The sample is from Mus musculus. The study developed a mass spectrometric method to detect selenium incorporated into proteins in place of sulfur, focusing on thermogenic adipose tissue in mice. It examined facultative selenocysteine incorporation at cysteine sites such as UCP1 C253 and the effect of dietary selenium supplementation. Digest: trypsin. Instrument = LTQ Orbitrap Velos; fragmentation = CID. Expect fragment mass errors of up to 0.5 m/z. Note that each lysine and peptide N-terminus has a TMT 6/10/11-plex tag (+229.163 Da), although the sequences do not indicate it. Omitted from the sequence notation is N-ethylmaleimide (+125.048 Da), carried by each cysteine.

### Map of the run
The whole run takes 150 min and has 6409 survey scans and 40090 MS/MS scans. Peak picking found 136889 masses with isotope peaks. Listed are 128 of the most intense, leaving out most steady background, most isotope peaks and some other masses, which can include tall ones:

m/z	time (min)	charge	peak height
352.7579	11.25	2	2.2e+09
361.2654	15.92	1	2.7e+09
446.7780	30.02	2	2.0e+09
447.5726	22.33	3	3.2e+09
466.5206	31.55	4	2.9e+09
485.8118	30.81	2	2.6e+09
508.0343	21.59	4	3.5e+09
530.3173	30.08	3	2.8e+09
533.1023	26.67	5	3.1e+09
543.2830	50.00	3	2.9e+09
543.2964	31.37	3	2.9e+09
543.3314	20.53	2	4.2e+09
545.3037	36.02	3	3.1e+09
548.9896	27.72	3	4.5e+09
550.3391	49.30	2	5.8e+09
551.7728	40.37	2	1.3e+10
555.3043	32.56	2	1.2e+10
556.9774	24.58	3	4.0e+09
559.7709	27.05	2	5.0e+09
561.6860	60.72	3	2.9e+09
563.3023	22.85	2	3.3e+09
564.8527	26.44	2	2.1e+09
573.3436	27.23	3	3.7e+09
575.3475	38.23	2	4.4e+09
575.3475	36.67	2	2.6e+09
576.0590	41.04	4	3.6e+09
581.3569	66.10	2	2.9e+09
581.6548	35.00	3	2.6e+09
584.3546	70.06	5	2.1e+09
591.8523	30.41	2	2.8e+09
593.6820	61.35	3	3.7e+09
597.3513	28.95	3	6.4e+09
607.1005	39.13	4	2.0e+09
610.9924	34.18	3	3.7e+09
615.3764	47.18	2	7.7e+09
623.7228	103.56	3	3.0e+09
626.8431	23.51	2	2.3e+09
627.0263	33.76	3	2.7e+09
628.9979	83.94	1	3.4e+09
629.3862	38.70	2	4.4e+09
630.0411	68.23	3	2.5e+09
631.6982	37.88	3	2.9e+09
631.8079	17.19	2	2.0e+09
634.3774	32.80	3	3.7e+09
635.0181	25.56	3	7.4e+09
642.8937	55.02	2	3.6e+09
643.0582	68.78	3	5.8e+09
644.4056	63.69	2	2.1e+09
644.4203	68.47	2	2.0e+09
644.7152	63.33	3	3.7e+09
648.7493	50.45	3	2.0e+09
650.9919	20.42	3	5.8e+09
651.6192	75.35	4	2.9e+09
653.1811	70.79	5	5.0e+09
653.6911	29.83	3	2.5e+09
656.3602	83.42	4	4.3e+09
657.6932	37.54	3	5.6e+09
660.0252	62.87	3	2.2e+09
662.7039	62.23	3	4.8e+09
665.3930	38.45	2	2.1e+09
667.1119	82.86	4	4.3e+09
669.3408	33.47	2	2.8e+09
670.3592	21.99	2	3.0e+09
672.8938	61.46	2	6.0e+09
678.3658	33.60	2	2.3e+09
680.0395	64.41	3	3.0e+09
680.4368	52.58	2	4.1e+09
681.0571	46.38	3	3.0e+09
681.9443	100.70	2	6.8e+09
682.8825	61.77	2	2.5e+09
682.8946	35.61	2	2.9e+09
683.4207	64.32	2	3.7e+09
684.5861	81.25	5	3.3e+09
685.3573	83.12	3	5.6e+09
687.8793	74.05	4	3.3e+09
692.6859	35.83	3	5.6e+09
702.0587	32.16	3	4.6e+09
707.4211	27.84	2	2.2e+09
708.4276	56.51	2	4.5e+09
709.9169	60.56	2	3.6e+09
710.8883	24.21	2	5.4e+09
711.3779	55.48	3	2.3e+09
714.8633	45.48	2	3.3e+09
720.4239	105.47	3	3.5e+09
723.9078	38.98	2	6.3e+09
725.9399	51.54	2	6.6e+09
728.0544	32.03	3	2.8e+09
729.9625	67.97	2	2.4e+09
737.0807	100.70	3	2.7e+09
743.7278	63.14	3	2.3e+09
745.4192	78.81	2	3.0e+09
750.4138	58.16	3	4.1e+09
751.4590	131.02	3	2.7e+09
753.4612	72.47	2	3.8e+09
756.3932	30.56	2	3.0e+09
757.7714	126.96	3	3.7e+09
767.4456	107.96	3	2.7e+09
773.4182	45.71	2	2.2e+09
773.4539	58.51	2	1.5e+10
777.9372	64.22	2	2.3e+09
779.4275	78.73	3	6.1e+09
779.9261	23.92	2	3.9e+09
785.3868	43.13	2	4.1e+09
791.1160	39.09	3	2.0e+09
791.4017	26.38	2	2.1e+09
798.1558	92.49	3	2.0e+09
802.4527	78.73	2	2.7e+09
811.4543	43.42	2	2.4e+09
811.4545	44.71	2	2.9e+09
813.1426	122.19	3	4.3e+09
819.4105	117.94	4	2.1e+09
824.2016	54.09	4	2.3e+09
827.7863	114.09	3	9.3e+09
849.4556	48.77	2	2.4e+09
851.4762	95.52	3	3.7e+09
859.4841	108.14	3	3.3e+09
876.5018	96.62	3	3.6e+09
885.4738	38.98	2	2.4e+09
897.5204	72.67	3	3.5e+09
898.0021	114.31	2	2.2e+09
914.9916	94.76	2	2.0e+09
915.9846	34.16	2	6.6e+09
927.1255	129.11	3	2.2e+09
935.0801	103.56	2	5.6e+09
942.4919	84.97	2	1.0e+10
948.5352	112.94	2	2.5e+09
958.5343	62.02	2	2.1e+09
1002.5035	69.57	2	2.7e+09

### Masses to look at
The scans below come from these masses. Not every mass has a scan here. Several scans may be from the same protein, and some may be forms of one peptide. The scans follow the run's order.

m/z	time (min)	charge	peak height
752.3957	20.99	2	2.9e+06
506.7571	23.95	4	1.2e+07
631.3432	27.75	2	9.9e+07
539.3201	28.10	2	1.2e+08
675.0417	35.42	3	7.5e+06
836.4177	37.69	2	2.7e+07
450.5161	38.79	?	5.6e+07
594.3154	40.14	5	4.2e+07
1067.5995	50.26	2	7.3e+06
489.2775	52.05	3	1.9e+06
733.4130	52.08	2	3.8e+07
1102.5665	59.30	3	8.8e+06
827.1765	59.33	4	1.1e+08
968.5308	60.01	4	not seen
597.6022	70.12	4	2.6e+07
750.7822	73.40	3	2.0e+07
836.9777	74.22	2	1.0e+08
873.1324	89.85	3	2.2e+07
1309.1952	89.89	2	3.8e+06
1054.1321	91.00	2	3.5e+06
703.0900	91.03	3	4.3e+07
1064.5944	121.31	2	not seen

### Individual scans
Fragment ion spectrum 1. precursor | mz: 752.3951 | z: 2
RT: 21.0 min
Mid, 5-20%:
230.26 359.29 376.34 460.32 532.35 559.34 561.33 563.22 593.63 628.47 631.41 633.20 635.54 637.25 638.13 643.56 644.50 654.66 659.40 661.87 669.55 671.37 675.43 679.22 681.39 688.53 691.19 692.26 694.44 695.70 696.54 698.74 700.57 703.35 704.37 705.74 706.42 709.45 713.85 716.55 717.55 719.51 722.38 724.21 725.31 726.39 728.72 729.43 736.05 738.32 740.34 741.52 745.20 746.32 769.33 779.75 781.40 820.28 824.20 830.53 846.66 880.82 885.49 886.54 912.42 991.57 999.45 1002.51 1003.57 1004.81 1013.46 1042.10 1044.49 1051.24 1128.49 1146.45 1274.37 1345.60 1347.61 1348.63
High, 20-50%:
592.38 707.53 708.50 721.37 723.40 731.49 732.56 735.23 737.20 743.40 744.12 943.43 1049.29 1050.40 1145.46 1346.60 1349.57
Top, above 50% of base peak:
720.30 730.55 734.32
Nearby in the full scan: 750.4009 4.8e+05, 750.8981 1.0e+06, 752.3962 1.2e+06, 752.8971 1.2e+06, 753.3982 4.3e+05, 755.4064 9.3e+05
Identified fragments: y1 at 376.34, y3 at 592.38, y4 at 723.40, y5 at 886.54, y6 at 943.43, y7 at 1044.49, y8 at 1145.46, b2 at 460.32, b3 at 561.33, b5 at 781.40, b6 at 912.42, b7 at 999.45, b8 at 1128.49, b1 or y1-17 at 359.29, precursor-18(2+) at 743.40, y4 M+1 at 724.21, y8 M+1 at 1146.45
Best hit: ETTGYMSEK
Estimated confidence: almost certain, 99%
Alternatives: none in contention

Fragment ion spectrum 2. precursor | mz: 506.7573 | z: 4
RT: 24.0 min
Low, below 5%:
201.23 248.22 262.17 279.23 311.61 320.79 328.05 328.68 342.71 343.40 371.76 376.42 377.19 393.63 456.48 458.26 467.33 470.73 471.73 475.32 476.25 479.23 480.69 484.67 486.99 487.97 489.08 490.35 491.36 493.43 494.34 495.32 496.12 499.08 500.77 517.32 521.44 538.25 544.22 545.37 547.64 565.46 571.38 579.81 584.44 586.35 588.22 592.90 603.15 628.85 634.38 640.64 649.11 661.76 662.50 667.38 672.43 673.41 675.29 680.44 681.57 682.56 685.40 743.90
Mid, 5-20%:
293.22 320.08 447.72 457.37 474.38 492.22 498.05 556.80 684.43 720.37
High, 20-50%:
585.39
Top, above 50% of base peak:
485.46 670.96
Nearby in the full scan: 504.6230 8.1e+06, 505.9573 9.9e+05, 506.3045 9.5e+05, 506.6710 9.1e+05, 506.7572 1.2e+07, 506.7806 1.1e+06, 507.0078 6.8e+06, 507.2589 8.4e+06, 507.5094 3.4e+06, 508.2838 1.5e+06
Identified fragments: y2 at 262.17, y9(2+) at 556.80, y10(2+) at 670.96, y10(3+) at 447.72, y11(2+) at 720.37, b1 at 343.40, b2 at 457.37, b3 at 585.39, b4 at 684.43, b2 M+1 at 458.26, b3 M+1 at 586.35, b4 M+1 at 685.40
Best hit: LNQVCATHQHFESR
Estimated confidence: almost certain, 99%
Alternatives: none in contention

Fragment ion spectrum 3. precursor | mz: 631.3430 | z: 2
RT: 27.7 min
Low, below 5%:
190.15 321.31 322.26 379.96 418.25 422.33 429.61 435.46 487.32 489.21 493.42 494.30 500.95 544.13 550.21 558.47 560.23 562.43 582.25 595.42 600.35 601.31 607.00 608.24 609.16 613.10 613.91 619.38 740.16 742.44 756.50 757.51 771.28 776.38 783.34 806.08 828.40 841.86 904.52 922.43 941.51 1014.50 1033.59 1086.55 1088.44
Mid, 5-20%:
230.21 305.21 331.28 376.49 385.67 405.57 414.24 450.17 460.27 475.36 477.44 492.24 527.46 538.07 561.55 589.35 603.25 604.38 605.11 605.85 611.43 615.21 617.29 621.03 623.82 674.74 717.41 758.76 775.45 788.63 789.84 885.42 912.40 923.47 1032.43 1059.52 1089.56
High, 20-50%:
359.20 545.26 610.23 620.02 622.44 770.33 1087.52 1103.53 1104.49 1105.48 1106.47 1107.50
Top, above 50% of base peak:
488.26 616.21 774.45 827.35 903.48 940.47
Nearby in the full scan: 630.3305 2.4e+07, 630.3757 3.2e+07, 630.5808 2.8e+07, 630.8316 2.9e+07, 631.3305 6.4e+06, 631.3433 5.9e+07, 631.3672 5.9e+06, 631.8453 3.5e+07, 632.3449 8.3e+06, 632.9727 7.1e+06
Identified fragments: y2 at 322.26, y4 at 492.24, y6 at 717.41, y7 at 774.45, y8 at 903.48, b1 at 359.20, b2 at 488.26, b3 at 545.26, b5 at 770.33, b6 at 827.35, b7 at 940.47, b8 at 1087.52, y2-17 at 305.21, y3-17 at 418.25, y8-18 at 885.42, b7-18 at 922.43, b7-17 at 923.47, a1 at 331.28, a2 at 460.27, a8 at 1059.52, precursor-18(2+) at 622.44, b2 M+1 at 489.21, y4 M+1 at 493.42, b5 M+1 at 771.28, y7 M+1 at 775.45, b6 M+1 at 828.40, y8 M+1 at 904.52, b7 M+1 at 941.51, b8 M+1 at 1088.44
Best hit: EEGPQGLFR
Estimated confidence: almost certain, 99%
Alternatives: none in contention

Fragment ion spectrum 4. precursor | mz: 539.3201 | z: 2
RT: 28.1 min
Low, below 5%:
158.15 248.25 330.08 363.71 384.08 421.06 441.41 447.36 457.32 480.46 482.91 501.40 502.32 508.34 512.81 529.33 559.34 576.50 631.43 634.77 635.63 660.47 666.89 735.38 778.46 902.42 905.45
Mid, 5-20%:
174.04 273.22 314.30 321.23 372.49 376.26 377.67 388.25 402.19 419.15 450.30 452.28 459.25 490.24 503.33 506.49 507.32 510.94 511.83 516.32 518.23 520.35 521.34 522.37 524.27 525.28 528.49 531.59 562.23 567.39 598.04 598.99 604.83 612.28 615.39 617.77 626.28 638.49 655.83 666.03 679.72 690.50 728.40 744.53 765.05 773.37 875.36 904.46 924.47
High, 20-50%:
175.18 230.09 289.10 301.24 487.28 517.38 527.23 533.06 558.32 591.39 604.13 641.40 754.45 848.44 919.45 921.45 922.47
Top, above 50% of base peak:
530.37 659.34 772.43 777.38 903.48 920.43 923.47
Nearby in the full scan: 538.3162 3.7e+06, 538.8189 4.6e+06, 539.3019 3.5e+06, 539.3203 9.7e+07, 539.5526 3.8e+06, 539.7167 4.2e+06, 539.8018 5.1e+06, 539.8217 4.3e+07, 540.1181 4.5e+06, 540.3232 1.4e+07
Identified fragments: y1 at 175.18, y3 at 419.15, y4 at 520.35, y5 at 591.39, y6 at 690.50, y7 at 777.38, b1 at 301.24, b2 at 388.25, b3 at 487.28, b4 at 558.32, b5 at 659.34, b6 at 772.43, b7 at 903.48, y2-17 at 289.10, y3-17 at 402.19, y4-18 at 502.32, b5-18 at 641.40, b6-18 at 754.45, a1 at 273.22, a3 at 459.25, precursor-18(2+) at 530.37, b4 M+1 at 559.34, b5 M+1 at 660.47, b6 M+1 at 773.37, y7 M+1 at 778.46, b7 M+1 at 904.46
Best hit: ASVATLMR
Estimated confidence: almost certain, 99%
Alternatives: none in contention

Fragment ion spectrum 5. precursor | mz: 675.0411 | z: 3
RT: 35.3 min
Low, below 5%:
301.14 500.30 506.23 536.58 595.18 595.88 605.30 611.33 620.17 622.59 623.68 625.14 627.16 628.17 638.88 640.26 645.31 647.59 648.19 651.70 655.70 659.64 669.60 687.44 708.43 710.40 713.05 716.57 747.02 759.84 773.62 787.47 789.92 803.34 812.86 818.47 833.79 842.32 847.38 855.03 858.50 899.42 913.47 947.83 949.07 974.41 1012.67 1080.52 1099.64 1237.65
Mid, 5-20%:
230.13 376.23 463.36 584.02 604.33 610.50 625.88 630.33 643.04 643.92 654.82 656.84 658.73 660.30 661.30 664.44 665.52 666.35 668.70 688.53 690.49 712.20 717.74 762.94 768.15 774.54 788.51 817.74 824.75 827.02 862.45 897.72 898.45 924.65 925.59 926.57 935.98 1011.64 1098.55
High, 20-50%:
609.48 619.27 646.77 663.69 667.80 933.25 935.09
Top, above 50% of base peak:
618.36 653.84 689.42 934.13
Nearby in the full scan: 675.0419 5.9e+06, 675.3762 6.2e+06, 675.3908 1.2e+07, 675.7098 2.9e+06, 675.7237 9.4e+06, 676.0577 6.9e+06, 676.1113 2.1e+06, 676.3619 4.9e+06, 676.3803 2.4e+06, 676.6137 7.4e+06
Identified fragments: y1 at 376.23, y2 at 463.36, y4 at 689.42, y5 at 788.51, y6 at 925.59, y13(2+) at 862.45, b1 at 301.14, b6 at 898.45, b7 at 1011.64, b8 at 1098.55, b9(2+) at 618.36, b10(2+) at 667.80, b13(2+) at 824.75, b9-18(2+) at 609.48, y4 M+1 at 690.49, b6 M+1 at 899.42, b8 M+1 at 1099.64
Best hit: AAACVQLSHVPESK
Estimated confidence: almost certain, 99%
Alternatives: none in contention

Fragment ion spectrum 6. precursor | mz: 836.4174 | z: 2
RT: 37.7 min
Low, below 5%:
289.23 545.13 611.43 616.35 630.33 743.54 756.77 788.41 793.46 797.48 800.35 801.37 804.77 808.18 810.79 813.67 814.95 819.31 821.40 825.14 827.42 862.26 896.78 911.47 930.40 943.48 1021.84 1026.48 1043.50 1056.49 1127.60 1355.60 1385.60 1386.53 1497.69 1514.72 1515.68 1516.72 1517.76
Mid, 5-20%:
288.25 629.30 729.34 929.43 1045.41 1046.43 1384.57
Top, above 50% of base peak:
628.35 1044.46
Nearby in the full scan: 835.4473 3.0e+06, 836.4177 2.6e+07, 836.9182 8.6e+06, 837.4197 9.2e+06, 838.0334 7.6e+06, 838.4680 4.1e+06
Identified fragments: y2 at 288.25, y5 at 628.35, y6 at 743.54, y8 at 943.48, y10 at 1127.60, b3 at 616.35, b4 at 729.34, b5 at 800.35, b6 at 929.43, b7 at 1044.46, b10 at 1384.57, b11 at 1497.69, b6-18 at 911.47, b7-18 at 1026.48, precursor-18(2+) at 827.42, y5 M+1 at 629.30, b5 M+1 at 801.37, b6 M+1 at 930.40, b7 M+1 at 1045.41, b10 M+1 at 1385.60
Best hit: SCALAEDPQDLR
Estimated confidence: almost certain, 99%
Alternatives: none in contention

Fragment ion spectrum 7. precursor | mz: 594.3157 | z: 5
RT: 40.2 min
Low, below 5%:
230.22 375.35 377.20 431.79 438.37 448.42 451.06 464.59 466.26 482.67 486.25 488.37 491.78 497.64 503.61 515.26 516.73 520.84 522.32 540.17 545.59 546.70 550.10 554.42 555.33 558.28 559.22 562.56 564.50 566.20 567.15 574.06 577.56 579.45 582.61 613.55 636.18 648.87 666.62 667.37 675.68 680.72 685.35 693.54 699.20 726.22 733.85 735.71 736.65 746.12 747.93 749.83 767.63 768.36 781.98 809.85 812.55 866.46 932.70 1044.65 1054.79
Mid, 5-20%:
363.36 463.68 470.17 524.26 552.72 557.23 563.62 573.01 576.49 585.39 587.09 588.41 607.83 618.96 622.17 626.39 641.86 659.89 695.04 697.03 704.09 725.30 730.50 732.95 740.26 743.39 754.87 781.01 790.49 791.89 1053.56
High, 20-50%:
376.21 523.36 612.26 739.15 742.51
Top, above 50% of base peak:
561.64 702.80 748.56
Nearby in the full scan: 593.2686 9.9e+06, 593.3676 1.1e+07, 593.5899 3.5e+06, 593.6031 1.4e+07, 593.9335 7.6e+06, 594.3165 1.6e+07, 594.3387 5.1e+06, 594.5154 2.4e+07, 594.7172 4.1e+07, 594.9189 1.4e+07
Identified fragments: y1 at 376.21, y2 at 523.36, y8(2+) at 626.39, y9(2+) at 695.04, y9(3+) at 463.68, b2 at 522.32, b5(2+) at 561.64, b10(2+) at 790.49, b11(3+) at 573.01, b12(3+) at 622.17, b13(3+) at 659.89, b14(2+) at 1053.56, b14(3+) at 702.80, b15(3+) at 748.56, y7(2+) or b5-18(2+) at 552.72, y1 M+1 at 377.20, y2 M+1 at 524.26
Best hit: YENEKNNGTAHFLEHMAFK
Estimated confidence: almost certain, 99%
Alternatives: none in contention

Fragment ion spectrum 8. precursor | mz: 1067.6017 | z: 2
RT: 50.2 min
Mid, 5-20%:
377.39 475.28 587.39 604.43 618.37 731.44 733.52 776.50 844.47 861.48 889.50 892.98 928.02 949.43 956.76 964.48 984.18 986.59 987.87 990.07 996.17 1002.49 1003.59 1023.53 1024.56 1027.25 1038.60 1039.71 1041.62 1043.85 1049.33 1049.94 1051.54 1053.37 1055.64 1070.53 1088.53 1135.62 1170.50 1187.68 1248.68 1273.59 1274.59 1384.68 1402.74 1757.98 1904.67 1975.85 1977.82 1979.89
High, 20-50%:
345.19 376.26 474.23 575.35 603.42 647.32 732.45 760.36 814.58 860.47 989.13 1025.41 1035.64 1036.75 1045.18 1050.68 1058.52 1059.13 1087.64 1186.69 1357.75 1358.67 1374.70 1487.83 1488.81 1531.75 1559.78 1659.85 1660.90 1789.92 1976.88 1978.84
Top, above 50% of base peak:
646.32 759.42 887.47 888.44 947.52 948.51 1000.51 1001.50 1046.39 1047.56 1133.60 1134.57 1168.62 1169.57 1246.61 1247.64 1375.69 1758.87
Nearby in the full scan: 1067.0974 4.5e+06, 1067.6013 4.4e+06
Identified fragments: y1 at 376.26, y2 at 475.28, y3 at 603.42, y4 at 732.45, y5 at 861.48, y6 at 948.51, y7 at 1047.56, y8 at 1134.57, y9 at 1247.64, y10 at 1375.69, y11 at 1488.81, y12 at 1559.78, y13 at 1660.90, y14 at 1789.92, b1 at 345.19, b2 at 474.23, b3 at 575.35, b4 at 646.32, b5 at 759.42, b6 at 887.47, b7 at 1000.51, b8 at 1087.64, b9 at 1186.69, b10 at 1273.59, b11 at 1402.74, b12 at 1531.75, b13 at 1659.85, b14 at 1758.87, y5-17 at 844.47, y10-18 at 1357.75, y10-17 at 1358.67, b8-17 at 1070.53, b9-18 at 1168.62, b9-17 at 1169.57, b11-18 at 1384.68, a4 at 618.37, a5 at 731.44, precursor-18(2+) at 1058.52, y1 M+1 at 377.39, y3 M+1 at 604.43, b4 M+1 at 647.32, y4 M+1 at 733.52, y6 M+1 at 949.43, b8 M+1 at 1088.53, y8 M+1 at 1135.62, b9-17 M+1 at 1170.50, b9 M+1 at 1187.68, y9 M+1 at 1248.68
Best hit: DETALQLSVSQ[Deamidated]EQVK
Estimated confidence: more likely than not, 70%
Alternatives: DETALQ[Deamidated]LSVSQEQVK (less likely, 15%)

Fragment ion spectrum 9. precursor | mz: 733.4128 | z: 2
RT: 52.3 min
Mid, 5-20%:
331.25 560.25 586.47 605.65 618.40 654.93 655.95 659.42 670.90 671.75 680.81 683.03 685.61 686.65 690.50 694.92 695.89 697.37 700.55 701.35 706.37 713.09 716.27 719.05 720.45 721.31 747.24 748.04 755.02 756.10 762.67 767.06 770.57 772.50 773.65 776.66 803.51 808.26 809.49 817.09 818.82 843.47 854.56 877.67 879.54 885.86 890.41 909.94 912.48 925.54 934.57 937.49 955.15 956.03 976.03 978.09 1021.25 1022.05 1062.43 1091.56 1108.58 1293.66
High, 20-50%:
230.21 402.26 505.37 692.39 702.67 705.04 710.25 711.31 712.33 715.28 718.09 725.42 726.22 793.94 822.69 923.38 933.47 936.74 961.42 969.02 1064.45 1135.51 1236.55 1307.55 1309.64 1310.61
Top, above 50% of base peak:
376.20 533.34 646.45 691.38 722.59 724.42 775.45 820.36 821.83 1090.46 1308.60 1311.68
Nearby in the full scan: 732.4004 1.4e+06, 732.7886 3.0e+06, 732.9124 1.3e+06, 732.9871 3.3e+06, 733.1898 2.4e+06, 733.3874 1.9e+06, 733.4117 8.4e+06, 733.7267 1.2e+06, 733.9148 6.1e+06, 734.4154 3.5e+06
Identified fragments: y1 at 376.20, y3 at 691.38, y4 at 820.36, y5 at 933.47, y6 at 1064.45, y7 at 1135.51, b1 at 331.25, b2 at 402.26, b4 at 646.45, b5 at 775.45, b6 at 961.42, b7 at 1090.46, y2 or a3 at 505.37, precursor-18(2+) at 724.42, y3 M+1 at 692.39, y5 M+1 at 934.57, b7 M+1 at 1091.56
Best hit: TAMLEWEK
Estimated confidence: almost certain, 99%
Alternatives: none in contention

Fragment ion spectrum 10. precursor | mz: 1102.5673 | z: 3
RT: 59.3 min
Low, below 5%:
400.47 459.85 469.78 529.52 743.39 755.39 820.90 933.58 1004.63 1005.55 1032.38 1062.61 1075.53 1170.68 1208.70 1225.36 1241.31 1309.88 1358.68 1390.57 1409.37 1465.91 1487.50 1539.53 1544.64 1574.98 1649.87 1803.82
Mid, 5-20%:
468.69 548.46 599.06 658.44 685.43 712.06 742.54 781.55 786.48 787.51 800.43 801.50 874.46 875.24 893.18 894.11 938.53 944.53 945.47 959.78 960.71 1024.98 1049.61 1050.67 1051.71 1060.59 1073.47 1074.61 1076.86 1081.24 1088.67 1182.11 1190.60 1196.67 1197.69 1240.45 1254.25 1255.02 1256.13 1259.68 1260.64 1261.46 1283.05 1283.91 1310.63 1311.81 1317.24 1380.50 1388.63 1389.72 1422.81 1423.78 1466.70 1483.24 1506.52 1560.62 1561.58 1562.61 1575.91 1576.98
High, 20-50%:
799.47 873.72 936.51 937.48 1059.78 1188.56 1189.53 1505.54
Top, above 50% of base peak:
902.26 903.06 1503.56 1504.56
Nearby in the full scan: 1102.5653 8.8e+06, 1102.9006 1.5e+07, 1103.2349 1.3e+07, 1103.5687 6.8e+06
Identified fragments: y3 at 548.46, y4 at 685.43, y5 at 742.54, y6 at 799.47, y7 at 936.51, y8 at 1049.61, y9 at 1196.67, y9(2+) at 599.06, y10 at 1309.88, y11 at 1422.81, y11(2+) at 712.06, y14(2+) at 873.72, y15(2+) at 902.26, y16(2+) at 959.78, y18(2+) at 1059.78, y22(2+) at 1260.64, b4 at 658.44, b5 at 786.48, b7 at 944.53, b8 at 1073.47, b9 at 1188.56, b10 at 1259.68, b11 at 1388.63, b12 at 1503.56, b13 at 1560.62, b21(2+) at 1254.25, b26(2+) at 1465.91, y15-18(2+) at 893.18, y5 M+1 at 743.39, y6 M+1 at 800.43, y9 M+1 at 1197.69, y11 M+1 at 1423.78, b12 M+1 at 1504.56, b13 M+1 at 1561.58
Best hit: IGEEQSAEDAEDGPPELLFIHGGHTAK
Estimated confidence: almost certain, 99%
Alternatives: none in contention

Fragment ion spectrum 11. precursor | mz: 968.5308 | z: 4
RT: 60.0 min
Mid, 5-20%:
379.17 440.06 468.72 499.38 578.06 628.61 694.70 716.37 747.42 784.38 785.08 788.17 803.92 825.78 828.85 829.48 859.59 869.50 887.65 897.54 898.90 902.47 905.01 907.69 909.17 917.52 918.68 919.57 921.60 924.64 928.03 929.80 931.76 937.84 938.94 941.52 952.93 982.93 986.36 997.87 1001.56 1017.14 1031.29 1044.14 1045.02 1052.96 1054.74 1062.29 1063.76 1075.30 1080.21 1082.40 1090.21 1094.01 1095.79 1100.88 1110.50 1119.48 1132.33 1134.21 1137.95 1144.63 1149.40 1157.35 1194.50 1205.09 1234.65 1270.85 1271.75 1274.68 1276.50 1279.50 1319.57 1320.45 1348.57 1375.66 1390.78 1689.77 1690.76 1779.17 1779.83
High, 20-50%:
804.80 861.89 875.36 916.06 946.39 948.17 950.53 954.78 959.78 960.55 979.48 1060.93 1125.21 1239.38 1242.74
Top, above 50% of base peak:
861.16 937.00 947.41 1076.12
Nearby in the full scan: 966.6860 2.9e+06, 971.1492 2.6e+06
Identified fragments: y8 at 869.50, y16(2+) at 861.16, y19(2+) at 997.87, y24(2+) at 1270.85, y25(2+) at 1319.57, y27(3+) at 928.03, y29(3+) at 979.48, b2 at 499.38, b7(2+) at 440.06, b17(2+) at 875.36, b22(2+) at 1132.33, b8-18 at 917.52, y17(2+) or b8-17 at 918.68
Best hit: RIPGAGPGPGSGPGPTYQSADLGPTLLTRPGQPTLTR picked at isotope +1
Estimated confidence: highly likely, 95%
Alternatives: none in contention

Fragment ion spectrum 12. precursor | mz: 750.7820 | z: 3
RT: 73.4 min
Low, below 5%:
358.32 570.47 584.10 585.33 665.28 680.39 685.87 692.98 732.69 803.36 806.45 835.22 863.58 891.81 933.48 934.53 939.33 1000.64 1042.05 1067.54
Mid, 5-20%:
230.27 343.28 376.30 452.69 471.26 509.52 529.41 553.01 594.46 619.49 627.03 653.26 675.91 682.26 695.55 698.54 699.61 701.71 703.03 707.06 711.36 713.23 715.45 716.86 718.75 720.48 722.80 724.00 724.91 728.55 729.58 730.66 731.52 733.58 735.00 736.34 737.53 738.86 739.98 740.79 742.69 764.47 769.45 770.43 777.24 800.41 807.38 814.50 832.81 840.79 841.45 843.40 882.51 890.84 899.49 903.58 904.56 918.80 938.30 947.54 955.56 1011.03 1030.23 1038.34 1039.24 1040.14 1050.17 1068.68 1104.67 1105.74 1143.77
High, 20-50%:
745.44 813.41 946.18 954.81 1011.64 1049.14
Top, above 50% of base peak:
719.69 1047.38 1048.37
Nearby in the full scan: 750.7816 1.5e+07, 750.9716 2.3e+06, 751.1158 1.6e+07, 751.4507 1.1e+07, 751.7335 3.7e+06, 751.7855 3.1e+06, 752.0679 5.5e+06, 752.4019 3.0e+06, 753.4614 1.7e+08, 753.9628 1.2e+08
Identified fragments: y1 at 376.30, y2 at 733.58, y4 at 903.58, y6 at 1104.67, y6(2+) at 553.01, y8(2+) at 719.69, y9(2+) at 777.24, y11(2+) at 890.84, y12(2+) at 954.81, b1 at 343.28, b2 at 471.26, b3 at 570.47, b4 at 698.54, b5 at 813.41, b10(2+) at 703.03, b12(2+) at 938.30, y2-18 at 715.45, b5 M+1 at 814.50, y6 M+1 at 1105.74
Best hit: IQVQDWFSNGIKK
Estimated confidence: almost certain, 99%
Alternatives: none in contention

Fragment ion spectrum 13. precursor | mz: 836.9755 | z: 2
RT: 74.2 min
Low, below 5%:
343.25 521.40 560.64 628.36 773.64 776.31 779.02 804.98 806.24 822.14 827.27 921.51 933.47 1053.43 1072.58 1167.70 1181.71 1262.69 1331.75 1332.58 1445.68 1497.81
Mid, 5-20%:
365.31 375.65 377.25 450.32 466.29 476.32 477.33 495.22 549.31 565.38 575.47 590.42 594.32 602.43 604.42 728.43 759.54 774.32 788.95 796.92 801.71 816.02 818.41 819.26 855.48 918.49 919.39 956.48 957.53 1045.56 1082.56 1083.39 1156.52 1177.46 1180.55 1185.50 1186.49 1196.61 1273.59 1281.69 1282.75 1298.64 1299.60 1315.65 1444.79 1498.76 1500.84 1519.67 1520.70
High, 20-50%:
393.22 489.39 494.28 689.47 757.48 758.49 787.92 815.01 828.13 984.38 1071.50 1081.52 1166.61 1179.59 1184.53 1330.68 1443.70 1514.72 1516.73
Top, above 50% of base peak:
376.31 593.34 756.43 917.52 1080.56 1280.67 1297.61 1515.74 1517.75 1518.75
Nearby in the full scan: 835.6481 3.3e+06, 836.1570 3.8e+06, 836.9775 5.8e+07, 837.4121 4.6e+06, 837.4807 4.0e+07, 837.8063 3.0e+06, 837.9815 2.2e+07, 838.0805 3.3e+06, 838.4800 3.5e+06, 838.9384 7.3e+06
Identified fragments: y1 at 376.31, y2 at 489.39, y3 at 602.43, y4 at 689.47, y5 at 917.52, y6 at 1080.56, y7 at 1179.59, y7(2+) at 590.42, y8 at 1280.67, b1 at 393.22, b2 at 494.28, b3 at 593.34, b4 at 756.43, b5 at 984.38, b6 at 1071.50, b7 at 1184.53, b8 at 1297.61, y5-18(2+) at 450.32, y8-18 at 1262.69, b2-18 at 476.32, b3-18 at 575.47, b6-18 at 1053.43, b7-18 at 1166.61, a1 at 365.31, a2 at 466.29, a3 at 565.38, a4 at 728.43, a5 at 956.48, precursor-18(2+) at 828.13, y1 M+1 at 377.25, b2 M+1 at 495.22, b3 M+1 at 594.32, y5 M+1 at 918.49, b6 M+1 at 1072.58, y6 M+1 at 1081.52, b7-18 M+1 at 1167.70, y7 M+1 at 1180.55, b7 M+1 at 1185.50, y8 M+1 at 1281.69, b8 M+1 at 1298.64
Best hit: YTVYCSLIK
Estimated confidence: almost certain, 99%
Alternatives: none in contention

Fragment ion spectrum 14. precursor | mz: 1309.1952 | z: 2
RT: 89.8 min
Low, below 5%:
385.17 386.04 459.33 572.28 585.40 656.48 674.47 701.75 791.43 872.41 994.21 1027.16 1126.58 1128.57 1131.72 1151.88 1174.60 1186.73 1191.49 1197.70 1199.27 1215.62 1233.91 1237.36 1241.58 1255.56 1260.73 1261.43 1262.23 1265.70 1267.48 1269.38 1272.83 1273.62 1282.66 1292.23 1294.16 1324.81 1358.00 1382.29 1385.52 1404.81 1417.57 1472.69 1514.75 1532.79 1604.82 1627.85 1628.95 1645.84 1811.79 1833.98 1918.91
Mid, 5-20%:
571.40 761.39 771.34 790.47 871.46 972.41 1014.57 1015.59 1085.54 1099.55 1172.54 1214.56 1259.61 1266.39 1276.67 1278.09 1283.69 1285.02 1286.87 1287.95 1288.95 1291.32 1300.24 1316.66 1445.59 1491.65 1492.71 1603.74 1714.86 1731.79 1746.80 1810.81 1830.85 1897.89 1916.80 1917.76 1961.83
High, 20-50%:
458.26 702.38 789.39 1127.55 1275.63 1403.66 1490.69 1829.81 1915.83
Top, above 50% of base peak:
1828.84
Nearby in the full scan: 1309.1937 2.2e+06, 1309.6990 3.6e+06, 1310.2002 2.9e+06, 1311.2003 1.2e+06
Identified fragments: y3 at 385.17, y5 at 585.40, y8 at 871.46, y9 at 972.41, y10 at 1085.54, y11 at 1172.54, y12 at 1259.61, y13 at 1316.66, y14 at 1403.66, y15 at 1490.69, y16 at 1603.74, y17 at 1731.79, y18 at 1828.84, y19 at 1915.83, b2 at 458.26, b3 at 571.40, b4 at 702.38, b5 at 789.39, b7 at 1014.57, b8 at 1127.55, b9 at 1214.56, b12 at 1445.59, b13 at 1532.79, b14 at 1645.84, b15 at 1746.80, b16 at 1833.98, b17 at 1961.83, y12-18 at 1241.58, y15-18 at 1472.69, y17-17 at 1714.86, y18-18 at 1810.81, y19-18 at 1897.89, b5-18 at 771.34, b9-17 at 1197.70, b10-18 at 1283.69, b13-18 at 1514.75, b14-18 at 1627.85, a5 at 761.39, a8 at 1099.55, precursor-18(2+) at 1300.24, b2 M+1 at 459.33, b3 M+1 at 572.28, b5 M+1 at 790.47, y8 M+1 at 872.41, b7 M+1 at 1015.59, b8 M+1 at 1128.57, b9 M+1 at 1215.62, y12 M+1 at 1260.73, y14 M+1 at 1404.81, y15 M+1 at 1491.65, y16 M+1 at 1604.82, b14-18 M+1 at 1628.95, y18 M+1 at 1829.81, y19 M+1 at 1916.80
Best hit: LDIMSPQLSSGSSLTSQAAEPLR
Estimated confidence: almost certain, 99%
Alternatives: none in contention

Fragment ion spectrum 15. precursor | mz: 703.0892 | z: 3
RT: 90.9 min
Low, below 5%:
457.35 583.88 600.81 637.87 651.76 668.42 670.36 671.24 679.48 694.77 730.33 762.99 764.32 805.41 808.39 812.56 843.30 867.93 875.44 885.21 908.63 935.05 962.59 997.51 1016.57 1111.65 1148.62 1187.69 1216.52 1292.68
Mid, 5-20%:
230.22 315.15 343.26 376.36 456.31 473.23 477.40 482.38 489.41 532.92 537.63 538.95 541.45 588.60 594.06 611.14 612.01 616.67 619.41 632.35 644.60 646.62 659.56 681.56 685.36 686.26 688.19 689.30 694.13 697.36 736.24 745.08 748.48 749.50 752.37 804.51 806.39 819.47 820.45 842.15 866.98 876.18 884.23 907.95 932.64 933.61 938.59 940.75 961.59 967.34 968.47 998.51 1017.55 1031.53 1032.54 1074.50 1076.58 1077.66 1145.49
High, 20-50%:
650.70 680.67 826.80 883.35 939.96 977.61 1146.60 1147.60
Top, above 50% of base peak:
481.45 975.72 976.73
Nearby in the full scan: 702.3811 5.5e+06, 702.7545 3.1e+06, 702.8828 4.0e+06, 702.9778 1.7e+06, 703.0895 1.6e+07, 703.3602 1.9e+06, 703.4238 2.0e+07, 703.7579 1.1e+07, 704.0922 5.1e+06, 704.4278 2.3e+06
Identified fragments: y1 at 376.36, y3 at 961.59, y3(2+) at 481.45, y4 at 1076.58, y4(2+) at 538.95, y5(2+) at 588.60, y7(2+) at 680.67, y8(2+) at 745.08, y9(2+) at 826.80, y10(2+) at 883.35, b1 at 343.26, b2 at 456.31, b3 at 619.41, b4 at 748.48, b5 at 819.47, b6 at 932.64, b8 at 1146.60, b9(2+) at 688.19, b10(2+) at 866.98, b5 M+1 at 820.45, y3 M+1 at 962.59
Best hit: LLYEALVDCKK
Estimated confidence: almost certain, 99%
Alternatives: none in contention

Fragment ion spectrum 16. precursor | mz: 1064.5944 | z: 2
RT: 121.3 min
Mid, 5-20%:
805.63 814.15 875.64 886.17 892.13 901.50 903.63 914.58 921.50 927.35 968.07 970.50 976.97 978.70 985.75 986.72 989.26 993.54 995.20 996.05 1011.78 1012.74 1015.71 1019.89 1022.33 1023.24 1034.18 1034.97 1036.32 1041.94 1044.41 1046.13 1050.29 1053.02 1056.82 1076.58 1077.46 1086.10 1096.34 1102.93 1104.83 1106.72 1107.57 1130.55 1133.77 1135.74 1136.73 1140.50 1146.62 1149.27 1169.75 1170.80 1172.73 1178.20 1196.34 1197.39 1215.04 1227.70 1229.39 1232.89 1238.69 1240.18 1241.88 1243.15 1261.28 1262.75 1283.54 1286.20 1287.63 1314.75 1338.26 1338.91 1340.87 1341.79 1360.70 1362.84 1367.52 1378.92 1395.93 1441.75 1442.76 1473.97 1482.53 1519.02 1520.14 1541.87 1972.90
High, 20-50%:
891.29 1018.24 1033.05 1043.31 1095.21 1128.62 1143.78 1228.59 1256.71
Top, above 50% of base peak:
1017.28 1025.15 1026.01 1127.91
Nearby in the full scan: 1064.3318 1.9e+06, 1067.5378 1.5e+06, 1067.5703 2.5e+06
Identified fragments: y9 at 1130.55, y10 at 1227.70, y11 at 1340.87, y12 at 1441.75, b7 at 901.50, y11 M+1 at 1341.79
Best hit: GVTTVTLPMIFNSSYLR
Estimated confidence: highly likely, 90%
Alternatives: none in contention

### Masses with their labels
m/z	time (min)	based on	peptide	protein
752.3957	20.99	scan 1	ETTGYMSEK	Ahnak2
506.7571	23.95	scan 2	LNQVCATHQHFESR	Myo1b
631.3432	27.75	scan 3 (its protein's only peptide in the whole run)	EEGPQGLFR	Slc25a45 (rests on one peptide)
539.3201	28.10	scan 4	ASVATLMR	Myo1b
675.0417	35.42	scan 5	AAACVQLSHVPESK	Ahnak2
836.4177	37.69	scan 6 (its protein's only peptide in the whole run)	SCALAEDPQDLR	Ccar1 (rests on one peptide)
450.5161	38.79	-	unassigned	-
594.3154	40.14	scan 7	YENEKNNGTAHFLEHMAFK	Pmpcb
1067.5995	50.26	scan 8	DETALQLSVSQ[Deamidated]EQVK (uncertain)	Trip11
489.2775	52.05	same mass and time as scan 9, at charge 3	TAMLEWEK	Trip11
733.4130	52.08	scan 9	TAMLEWEK	Trip11
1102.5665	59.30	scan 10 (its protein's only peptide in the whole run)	IGEEQSAEDAEDGPPELLFIHGGHTAK	Rbbp7 (rests on one peptide)
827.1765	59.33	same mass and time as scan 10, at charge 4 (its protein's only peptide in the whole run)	IGEEQSAEDAEDGPPELLFIHGGHTAK	Rbbp7 (rests on one peptide)
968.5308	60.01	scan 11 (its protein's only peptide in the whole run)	RIPGAGPGPGSGPGPTYQSADLGPTLLTRPGQPTLTR picked at isotope +1	Pex13 (rests on one peptide)
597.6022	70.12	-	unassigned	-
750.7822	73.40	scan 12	IQVQDWFSNGIKK	Mycbp2
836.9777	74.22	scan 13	YTVYCSLIK	Eif3m
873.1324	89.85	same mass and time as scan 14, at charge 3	LDIMSPQLSSGSSLTSQAAEPLR	Trip11
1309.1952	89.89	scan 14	LDIMSPQLSSGSSLTSQAAEPLR	Trip11
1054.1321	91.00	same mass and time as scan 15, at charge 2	LLYEALVDCKK	Eif3m
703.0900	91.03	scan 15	LLYEALVDCKK	Eif3m
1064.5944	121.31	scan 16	GVTTVTLPMIFNSSYLR	Mycbp2

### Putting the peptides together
- Scans 1 and 5: 2 peptides of AHNAK nucleoprotein 2 (Ahnak2, A0A7N9VR94). These scans cover residues 373-381 and 2962-2975 of its 3501 residues.
- Scans 2 and 4: 2 peptides of Unconventional myosin-Ib (Myo1b, P46735). These scans cover residues 479-492 and 576-583 of its 1107 residues.
- Scans 8, 9 and 14: 3 peptides of Thyroid hormone receptor interactor 11 (Trip11, E9Q512). These scans cover residues 708-715, 1306-1328 and 1650-1664 of its 1976 residues.
- Scans 12 and 16: 2 peptides of E3 ubiquitin-protein ligase MYCBP2 (Mycbp2, Q7TPH6). These scans cover residues 335-347 and 4210-4226 of its 4749 residues.
- Scans 13 and 15: 2 peptides of Eukaryotic translation initiation factor 3 subunit M (Eif3m, Q99JX4). These scans cover residues 121-129 and 167-177 of its 374 residues.